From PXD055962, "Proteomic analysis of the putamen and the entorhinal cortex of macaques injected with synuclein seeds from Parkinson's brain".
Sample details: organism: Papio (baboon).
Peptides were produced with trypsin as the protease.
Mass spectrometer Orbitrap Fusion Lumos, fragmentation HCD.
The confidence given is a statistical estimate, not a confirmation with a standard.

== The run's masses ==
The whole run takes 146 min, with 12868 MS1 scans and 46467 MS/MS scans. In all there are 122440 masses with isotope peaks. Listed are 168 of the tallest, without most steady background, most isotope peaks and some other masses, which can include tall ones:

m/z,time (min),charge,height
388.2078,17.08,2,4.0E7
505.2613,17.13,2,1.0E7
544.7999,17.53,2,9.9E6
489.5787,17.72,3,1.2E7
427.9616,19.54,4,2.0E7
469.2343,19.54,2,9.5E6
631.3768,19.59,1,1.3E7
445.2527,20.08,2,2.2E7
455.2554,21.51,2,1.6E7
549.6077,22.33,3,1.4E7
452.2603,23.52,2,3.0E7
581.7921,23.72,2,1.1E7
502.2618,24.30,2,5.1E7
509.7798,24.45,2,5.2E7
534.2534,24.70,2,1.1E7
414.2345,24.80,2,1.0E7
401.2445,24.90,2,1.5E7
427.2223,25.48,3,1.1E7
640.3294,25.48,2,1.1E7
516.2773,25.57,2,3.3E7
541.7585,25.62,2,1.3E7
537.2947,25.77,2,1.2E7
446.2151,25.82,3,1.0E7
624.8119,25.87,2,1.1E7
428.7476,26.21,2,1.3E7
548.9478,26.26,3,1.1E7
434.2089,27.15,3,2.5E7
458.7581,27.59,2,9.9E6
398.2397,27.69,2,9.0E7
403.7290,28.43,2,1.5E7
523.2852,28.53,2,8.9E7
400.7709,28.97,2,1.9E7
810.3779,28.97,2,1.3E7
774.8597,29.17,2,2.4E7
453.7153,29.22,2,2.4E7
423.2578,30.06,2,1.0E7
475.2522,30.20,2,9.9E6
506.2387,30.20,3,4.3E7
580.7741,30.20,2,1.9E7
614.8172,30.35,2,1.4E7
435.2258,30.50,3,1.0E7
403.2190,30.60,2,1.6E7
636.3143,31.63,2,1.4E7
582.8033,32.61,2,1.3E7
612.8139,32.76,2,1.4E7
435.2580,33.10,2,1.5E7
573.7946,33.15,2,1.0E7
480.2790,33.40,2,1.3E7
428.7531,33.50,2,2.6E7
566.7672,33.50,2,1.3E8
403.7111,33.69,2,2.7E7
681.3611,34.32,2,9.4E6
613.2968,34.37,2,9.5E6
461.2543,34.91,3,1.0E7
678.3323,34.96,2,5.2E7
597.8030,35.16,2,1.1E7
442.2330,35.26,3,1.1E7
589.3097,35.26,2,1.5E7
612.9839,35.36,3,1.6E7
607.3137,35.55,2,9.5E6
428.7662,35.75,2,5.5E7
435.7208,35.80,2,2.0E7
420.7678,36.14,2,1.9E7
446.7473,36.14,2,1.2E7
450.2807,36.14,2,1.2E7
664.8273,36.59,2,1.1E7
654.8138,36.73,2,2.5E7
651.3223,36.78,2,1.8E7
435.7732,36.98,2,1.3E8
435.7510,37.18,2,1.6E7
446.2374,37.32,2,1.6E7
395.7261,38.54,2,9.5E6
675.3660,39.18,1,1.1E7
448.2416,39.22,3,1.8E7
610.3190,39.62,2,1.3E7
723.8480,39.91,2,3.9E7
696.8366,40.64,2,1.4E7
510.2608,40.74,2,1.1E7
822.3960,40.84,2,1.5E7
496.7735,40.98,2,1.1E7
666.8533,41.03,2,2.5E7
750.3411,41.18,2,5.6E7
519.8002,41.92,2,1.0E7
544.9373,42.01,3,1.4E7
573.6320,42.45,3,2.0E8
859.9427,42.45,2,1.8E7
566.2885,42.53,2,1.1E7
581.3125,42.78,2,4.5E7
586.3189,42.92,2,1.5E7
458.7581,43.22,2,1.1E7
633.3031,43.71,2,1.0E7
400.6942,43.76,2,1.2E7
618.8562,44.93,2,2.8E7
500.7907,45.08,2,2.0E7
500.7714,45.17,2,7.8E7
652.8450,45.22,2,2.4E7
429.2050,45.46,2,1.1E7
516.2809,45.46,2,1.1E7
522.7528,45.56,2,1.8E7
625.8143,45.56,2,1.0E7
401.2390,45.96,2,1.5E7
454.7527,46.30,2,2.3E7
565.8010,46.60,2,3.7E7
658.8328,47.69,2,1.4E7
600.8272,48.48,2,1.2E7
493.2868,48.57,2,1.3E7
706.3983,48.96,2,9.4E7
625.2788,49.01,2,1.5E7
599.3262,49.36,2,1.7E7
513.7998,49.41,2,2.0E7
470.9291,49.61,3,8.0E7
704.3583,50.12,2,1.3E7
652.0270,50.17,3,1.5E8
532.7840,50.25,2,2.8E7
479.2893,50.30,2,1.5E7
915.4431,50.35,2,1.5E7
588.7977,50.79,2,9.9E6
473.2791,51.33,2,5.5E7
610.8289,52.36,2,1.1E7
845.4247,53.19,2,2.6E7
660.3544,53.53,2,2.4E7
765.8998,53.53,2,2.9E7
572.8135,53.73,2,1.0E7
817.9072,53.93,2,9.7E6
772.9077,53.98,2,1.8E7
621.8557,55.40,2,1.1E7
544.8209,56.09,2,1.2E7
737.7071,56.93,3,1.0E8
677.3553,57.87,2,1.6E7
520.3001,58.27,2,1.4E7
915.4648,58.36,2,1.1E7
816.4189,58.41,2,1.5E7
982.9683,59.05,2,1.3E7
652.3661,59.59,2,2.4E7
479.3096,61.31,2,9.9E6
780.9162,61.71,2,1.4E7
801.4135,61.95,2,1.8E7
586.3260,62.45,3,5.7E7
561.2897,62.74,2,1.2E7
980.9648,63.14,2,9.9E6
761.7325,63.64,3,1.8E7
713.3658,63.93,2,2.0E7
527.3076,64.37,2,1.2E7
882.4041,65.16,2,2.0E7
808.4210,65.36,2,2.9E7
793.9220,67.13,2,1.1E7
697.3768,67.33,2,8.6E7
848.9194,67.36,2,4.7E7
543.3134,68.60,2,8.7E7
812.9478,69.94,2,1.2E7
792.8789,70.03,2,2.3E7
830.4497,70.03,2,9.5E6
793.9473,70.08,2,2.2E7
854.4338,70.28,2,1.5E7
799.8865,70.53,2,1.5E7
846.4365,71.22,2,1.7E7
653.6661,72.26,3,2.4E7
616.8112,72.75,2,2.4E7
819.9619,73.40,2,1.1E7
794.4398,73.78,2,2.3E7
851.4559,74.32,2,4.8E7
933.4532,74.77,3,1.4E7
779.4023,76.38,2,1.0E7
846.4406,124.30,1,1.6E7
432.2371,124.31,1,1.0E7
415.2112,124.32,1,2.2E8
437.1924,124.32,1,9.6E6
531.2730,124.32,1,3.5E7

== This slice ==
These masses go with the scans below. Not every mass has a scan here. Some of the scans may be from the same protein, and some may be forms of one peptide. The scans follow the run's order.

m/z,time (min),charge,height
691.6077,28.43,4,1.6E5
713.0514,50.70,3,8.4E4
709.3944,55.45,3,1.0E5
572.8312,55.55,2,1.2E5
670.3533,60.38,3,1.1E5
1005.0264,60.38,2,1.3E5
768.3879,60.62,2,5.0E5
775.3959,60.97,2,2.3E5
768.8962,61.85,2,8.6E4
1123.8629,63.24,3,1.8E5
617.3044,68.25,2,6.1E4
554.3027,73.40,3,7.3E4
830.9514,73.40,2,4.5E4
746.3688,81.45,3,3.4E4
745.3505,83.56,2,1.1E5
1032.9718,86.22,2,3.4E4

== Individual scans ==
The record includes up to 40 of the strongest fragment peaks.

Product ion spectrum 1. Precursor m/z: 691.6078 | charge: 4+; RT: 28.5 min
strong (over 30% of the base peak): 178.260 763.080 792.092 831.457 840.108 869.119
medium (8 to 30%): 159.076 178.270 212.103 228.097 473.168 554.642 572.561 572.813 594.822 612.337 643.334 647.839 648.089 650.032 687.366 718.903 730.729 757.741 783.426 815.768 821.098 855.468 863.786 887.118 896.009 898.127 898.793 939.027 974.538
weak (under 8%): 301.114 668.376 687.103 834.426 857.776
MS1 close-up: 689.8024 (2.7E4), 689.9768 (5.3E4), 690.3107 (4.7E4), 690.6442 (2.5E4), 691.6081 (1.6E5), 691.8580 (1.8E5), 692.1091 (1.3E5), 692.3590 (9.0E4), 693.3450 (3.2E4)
Peak identities: 668.376: y12++; 718.903: y13++; 831.457: y16++; 554.642: y16+++; 939.027: y18++; 974.538: y19++; 650.032: y19+++; 730.729: y21+++; 763.080: y22+++; 792.092: y23+++; 821.098: y24+++; 840.108: y25+++; 869.119: y26+++; 898.127: y27+++; 159.076: b2+; 228.097: b3-H2O+; 687.103: parent-H2O++++; 212.103: internal PN
Plausible peptides:
  ASSGSSPNQASKPGATLTSQPRPPVQGR (very likely, 90%)

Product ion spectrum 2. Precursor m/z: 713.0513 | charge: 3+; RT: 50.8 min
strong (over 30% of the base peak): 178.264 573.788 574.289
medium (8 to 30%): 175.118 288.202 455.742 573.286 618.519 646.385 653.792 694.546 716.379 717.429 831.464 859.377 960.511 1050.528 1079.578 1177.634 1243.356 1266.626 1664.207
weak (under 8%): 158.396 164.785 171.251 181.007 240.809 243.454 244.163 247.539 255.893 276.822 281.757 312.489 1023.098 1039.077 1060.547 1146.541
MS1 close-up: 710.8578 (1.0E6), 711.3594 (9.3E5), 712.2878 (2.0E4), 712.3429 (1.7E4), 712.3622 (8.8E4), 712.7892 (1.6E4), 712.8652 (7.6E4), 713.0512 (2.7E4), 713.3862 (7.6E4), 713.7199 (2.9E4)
Peak identities: 175.118: y1+; 646.385: y6+; 717.429: y7+; 831.464: y8+; 960.511: y9+; 716.379: b7+; 455.742: b9++; 1177.634: b12+; 1060.547: b11-H2O+
Plausible peptides:
  KGTVLC(+57.02)GPPPAVENASLIGTR (very likely, 90%)

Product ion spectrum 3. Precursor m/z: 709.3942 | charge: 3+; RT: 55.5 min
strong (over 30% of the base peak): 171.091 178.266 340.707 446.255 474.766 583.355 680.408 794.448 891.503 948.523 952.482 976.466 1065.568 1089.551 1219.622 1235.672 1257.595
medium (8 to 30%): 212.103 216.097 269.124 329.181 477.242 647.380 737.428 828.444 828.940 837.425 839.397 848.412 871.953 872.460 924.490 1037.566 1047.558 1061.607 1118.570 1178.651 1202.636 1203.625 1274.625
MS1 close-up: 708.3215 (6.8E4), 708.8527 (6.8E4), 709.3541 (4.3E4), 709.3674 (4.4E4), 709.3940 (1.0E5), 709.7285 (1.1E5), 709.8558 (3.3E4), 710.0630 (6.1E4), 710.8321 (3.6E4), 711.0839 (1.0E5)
Peak identities: 583.355: y5+; 680.408: y6+; 340.707: y6++; 737.428: y7+; 794.448: y8+; 891.503: y9+; 446.255: y9++; 948.523: y10+; 474.766: y10++; 1061.607: y11+; 839.397: b9+; 952.482: b10+; 1065.568: b11+; 1178.651: b12+; 1235.672: b13+; 1047.558: b11-H2O+; 924.490: a10+; 1037.566: a11+; 212.103: internal GPG; 269.124: internal GPGG
Plausible peptides:
  ASLAASHSNLLLGPGGPPTPLR (very likely, 90%)

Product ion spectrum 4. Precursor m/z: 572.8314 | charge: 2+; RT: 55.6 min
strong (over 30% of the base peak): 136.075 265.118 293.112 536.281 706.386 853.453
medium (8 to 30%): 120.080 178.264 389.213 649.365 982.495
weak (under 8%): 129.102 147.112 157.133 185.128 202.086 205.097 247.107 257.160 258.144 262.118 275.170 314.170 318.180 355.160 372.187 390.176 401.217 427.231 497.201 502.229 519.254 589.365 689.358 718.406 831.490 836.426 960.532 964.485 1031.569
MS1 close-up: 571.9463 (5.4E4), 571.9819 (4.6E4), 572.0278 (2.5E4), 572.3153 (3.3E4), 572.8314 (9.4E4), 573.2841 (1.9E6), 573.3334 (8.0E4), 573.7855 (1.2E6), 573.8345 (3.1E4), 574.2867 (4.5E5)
Peak identities: 589.365: y5+; 718.406: y6+; 831.490: y7+; 960.532: y8+; 1031.569: y9+; 185.128: b2+; 314.170: b3+; 157.133: a2+
Plausible peptides:
  IAELESLTLR (very likely, 90%)

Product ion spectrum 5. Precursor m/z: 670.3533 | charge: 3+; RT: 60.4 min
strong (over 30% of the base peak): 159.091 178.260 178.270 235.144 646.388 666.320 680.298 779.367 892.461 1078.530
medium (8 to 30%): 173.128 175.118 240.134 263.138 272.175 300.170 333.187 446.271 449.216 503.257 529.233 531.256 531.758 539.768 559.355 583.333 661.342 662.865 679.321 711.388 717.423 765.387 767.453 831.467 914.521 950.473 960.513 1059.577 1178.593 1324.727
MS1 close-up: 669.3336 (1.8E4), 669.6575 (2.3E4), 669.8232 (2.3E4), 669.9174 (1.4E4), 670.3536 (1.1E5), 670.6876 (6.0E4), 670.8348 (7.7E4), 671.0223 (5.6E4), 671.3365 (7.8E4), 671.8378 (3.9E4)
Against scan 2, this peptide measures about 128.09 Da lighter. Recurring here: scan 2's y1+, y6+, y7+, y8+ and y9+.
Peak identities: 175.118: y1+; 333.187: y3+; 446.271: y4+; 559.355: y5+; 646.388: y6+; 717.423: y7+; 831.467: y8+; 960.513: y9+; 1059.577: y10+; 1324.727: y13+; 662.865: y13++; 711.388: y14++; 531.256: b5+; 950.473: b10+; 1178.593: b12+; 240.134: b3-H2O+
Plausible peptides:
  GTVLC(+57.02)GPPPAVENASLIGTR (near certain, 99%)

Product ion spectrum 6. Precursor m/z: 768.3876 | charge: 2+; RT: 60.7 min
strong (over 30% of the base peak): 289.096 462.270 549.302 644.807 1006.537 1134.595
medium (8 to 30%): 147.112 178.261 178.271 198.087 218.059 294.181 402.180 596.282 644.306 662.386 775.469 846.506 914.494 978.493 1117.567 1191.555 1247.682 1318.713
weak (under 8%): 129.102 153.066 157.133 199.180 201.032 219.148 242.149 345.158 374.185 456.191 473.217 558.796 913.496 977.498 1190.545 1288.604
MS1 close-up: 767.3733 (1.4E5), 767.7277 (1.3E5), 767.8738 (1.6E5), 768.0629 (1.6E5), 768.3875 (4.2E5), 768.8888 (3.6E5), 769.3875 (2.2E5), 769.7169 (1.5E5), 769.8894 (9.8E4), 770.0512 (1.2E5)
Peak identities: 147.112: y1+; 294.181: y2+; 462.270: y4+; 549.302: y5+; 662.386: y6+; 775.469: y7+; 846.506: y8+; 1006.537: y9+; 1134.595: y10+; 1247.682: y11+; 1318.713: y12+; 218.059: b2+; 289.096: b3+; 402.180: b4+; 129.102: y1-H2O+; 1117.567: y10-NH3+; 558.796: y10-H2O++; 374.185: a4+; 242.149: internal LQ; 345.158: internal C(+57.02)AL; 473.217: internal C(+57.02)ALQ
Plausible peptides:
  GC(+57.02)ALQC(+57.02)AILSPAFK (near certain, 99%)

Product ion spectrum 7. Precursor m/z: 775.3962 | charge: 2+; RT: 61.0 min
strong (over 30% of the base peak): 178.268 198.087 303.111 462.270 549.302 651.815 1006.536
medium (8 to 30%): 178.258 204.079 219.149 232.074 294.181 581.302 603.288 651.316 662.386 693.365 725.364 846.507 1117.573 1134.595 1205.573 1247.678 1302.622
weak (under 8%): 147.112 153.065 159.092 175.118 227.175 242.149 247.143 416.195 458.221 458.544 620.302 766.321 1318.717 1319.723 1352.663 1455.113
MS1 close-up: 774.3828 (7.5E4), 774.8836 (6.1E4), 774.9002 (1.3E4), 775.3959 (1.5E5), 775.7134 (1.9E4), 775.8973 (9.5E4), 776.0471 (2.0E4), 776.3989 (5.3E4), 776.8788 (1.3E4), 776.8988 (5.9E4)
Compared with scan 6, this peptide measures about 14.02 Da heavier. Recurring here: scan 6's y4+, y5+, y6+, y8+, y9+, y10+, y11+ and y12+. Moved by the same mass: that scan's b2+ to 232.074, b3+ to 303.111, b4+ to 416.195.
Peak identities: 147.112: y1+; 294.181: y2+; 462.270: y4+; 549.302: y5+; 662.386: y6+; 846.507: y8+; 1006.536: y9+; 1134.595: y10+; 1247.678: y11+; 1318.717: y12+; 232.074: b2+; 303.111: b3+; 416.195: b4+; 1117.573: y10-NH3+; 204.079: a2+; 227.175: internal IL; 242.149: internal LQ; 1319.723: y12+ 13C
Plausible peptides:
  GC(+71.04)ALQC(+57.02)AILSPAFK (likely, 75%)

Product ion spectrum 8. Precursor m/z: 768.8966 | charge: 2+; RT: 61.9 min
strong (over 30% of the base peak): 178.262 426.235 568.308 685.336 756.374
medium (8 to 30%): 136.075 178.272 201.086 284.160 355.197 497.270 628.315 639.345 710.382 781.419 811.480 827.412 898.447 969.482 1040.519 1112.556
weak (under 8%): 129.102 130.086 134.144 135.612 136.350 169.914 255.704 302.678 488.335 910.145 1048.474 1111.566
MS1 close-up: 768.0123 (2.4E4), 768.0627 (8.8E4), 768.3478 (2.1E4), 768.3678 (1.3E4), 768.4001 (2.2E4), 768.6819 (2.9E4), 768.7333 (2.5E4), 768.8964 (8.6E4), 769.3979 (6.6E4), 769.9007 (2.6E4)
Peak identities: 628.315: y8+; 685.336: y9+; 756.374: y10+; 827.412: y11+; 898.447: y12+; 969.482: y13+; 1040.519: y14+; 1111.566: y15+; 284.160: b3+; 355.197: b4+; 426.235: b5+; 497.270: b6+; 568.308: b7+; 639.345: b8+; 710.382: b9+; 781.419: b10+
Plausible peptides:
  (+42.01)-AVAAAAAAAAAGPAGGGGGR (near certain, 99%)

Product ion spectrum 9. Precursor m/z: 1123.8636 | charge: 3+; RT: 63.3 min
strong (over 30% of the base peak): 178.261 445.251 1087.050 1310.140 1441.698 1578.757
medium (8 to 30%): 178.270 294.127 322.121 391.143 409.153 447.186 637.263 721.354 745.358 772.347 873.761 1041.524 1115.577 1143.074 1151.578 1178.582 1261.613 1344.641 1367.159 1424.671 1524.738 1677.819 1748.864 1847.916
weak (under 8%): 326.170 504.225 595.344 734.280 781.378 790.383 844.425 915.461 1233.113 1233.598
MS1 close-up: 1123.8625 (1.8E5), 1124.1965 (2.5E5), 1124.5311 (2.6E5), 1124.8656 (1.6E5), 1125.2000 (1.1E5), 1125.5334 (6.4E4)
Peak identities: 445.251: y4+; 745.358: y8+; 844.425: y9+; 915.461: y10+; 1115.577: y12+; 1344.641: y15+; 1441.698: y16+; 721.354: y16++; 1578.757: y17+; 1677.819: y18+; 1748.864: y19+; 1847.916: y20+; 1087.050: y23++; 1151.578: y24++; 1233.113: y25++; 1261.613: y26++; 1310.140: y27++; 1367.159: y28++; 1424.671: y29++; 1524.738: y31++; 322.121: b2+; 409.153: b3+; 637.263: b5+; 391.143: b3-H2O+; 504.225: b4-H2O+; 734.280: b6-NH3+; 294.127: a2+; 326.170: internal PEV; 447.186: internal PGYE; 595.344: internal PEVVAV
Plausible peptides:
  C(+71.04)FSIDNPGYEPEVVAVHPGGDTVAVGGADGNVR (likely, 75%)

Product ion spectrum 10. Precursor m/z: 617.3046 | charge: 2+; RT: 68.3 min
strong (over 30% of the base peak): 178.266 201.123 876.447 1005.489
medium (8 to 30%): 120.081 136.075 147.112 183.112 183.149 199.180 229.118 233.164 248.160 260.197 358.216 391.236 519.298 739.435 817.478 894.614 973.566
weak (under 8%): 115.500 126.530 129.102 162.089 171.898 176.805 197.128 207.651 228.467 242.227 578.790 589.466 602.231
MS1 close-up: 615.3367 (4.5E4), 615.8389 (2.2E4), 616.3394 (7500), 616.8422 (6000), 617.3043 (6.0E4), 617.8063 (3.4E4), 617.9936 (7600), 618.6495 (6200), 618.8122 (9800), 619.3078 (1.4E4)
Peak identities: 147.112: y1+; 260.197: y2+; 391.236: y3+; 519.298: y4+; 876.447: y7+; 1005.489: y8+; 229.118: b2+; 602.231: b5+; 129.102: y1-H2O+; 201.123: a2+
Plausible peptides:
  DLEDEIQMLK (near certain, 99%)

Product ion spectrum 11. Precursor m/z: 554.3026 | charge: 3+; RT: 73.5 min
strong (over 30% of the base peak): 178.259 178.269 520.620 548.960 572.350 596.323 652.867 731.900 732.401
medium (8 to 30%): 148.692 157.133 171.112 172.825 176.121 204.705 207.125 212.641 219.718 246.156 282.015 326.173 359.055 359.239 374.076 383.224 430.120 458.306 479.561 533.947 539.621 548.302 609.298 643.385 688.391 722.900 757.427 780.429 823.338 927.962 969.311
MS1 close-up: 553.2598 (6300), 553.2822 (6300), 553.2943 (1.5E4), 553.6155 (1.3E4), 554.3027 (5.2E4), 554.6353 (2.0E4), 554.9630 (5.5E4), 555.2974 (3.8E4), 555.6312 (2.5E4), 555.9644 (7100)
Peak identities: 246.156: y2+; 359.239: y3+; 458.306: y4+; 572.350: y5+; 643.385: y6+; 757.427: y7+; 596.323: y11++; 652.867: y12++; 688.391: y13++; 731.900: y14++; 780.429: y15++; 520.620: y15+++; 722.900: y14-H2O++; 171.112: a2+; 548.302: parent-H2O+++; 732.401: y14++ 13C
Plausible peptides:
  TPSALAILDNANVLAR, carrying a sodium ion in place of a proton (+21.982 Da) at an undetermined site (very likely, 90%)

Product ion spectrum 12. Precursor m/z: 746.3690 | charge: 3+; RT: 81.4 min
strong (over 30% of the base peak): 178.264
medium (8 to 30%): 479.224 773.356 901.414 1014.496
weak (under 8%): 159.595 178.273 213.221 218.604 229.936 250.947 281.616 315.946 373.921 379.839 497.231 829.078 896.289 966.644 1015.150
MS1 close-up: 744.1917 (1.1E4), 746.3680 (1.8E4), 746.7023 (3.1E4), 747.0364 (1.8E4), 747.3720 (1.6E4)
Peak identities: 773.356: y6+; 901.414: y7+; 1014.496: y8+; 497.231: b5+; 479.224: b5-H2O+
Plausible peptides:
  (-17.03)-QLANSLSGVQNQLQSFNSYR (toss-up, 60%)

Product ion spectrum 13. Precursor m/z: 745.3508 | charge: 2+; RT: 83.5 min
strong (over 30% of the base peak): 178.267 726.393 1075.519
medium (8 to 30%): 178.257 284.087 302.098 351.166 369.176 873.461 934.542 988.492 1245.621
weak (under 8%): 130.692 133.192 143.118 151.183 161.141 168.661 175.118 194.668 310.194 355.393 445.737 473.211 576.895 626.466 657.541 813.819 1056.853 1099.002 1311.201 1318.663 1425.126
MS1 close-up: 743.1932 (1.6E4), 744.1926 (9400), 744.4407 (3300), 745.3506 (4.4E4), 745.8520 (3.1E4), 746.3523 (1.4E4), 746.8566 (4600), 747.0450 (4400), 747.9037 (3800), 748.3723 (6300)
Peak identities: 175.118: y1+; 726.393: y6+; 873.461: y7+; 988.492: y8+; 1075.519: y9+; 1245.621: y11+; 302.098: b3+; 284.087: b3-H2O+
Plausible peptides:
  EDGISDFGSFFLR (near certain, 99%)

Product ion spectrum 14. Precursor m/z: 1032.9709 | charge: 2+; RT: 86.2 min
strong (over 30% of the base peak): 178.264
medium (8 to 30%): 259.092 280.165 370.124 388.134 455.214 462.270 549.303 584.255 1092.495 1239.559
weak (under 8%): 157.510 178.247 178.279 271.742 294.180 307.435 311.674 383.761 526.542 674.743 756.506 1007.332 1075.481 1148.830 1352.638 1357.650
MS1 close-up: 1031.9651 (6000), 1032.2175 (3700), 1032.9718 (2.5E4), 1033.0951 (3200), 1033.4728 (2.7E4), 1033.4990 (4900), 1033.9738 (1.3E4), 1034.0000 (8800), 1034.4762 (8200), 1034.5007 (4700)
Peak identities: 294.180: y2+; 462.270: y4+; 549.303: y5+; 1092.495: y10+; 1239.559: y11+; 1352.638: y12+; 455.214: b4+; 584.255: b5+; 1075.481: y10-NH3+; 370.124: internal EEE-H2O; 388.134: internal EEE
Plausible peptides:
  (-17.03)-QTLEEELFGNNEESPAFK (very likely, 90%)

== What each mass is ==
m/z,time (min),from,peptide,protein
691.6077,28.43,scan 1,ASSGSSPNQASKPGATLTSQPRPPVQGR,SYN3
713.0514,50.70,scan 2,KGTVLC(+57.02)GPPPAVENASLIGTR,NCAN
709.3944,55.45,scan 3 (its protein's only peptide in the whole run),ASLAASHSNLLLGPGGPPTPLR,SHISA7 (rests on one peptide)
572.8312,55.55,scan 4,IAELESLTLR,ERC2
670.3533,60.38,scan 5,GTVLC(+57.02)GPPPAVENASLIGTR,NCAN
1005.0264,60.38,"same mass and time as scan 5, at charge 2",GTVLC(+57.02)GPPPAVENASLIGTR,NCAN
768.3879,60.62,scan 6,GC(+57.02)ALQC(+57.02)AILSPAFK,HSPA4
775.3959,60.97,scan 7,GC(+71.04)ALQC(+57.02)AILSPAFK (uncertain),"HSPA4, if the peptide is right"
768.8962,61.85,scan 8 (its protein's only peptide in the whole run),(+42.01)-AVAAAAAAAAAGPAGGGGGR,SNTB1 (rests on one peptide)
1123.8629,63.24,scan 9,C(+71.04)FSIDNPGYEPEVVAVHPGGDTVAVGGADGNVR (uncertain),"WDR1, if the peptide is right"
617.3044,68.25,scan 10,DLEDEIQMLK,ERC2
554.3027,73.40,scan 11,TPSALAILDNANVLAR with a sodium ion in place of a proton (+21.982 Da); the site is not settled,ALDOC
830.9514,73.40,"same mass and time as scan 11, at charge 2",TPSALAILDNANVLAR with a sodium ion in place of a proton (+21.982 Da); the site is not settled,ALDOC
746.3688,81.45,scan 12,(-17.03)-QLANSLSGVQNQLQSFNSYR (uncertain),"SPTBN2, if the peptide is right"
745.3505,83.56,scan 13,EDGISDFGSFFLR,LRPPRC
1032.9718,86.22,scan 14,(-17.03)-QTLEEELFGNNEESPAFK,RAP1GAP2

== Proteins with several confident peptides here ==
- Scans 2 and 5: 2 peptides of Neurocan core protein (NCAN, A0A0A0MXI6, Papio anubis). These scans cover residues 1209-1229 of its 1320 residues.
- Scans 4 and 10: 2 peptides of ELKS/RAB6-interacting/CAST family member 2 (ERC2, A0A096N117, Papio anubis). These scans cover residues 396-405 and 747-756 of its 957 residues.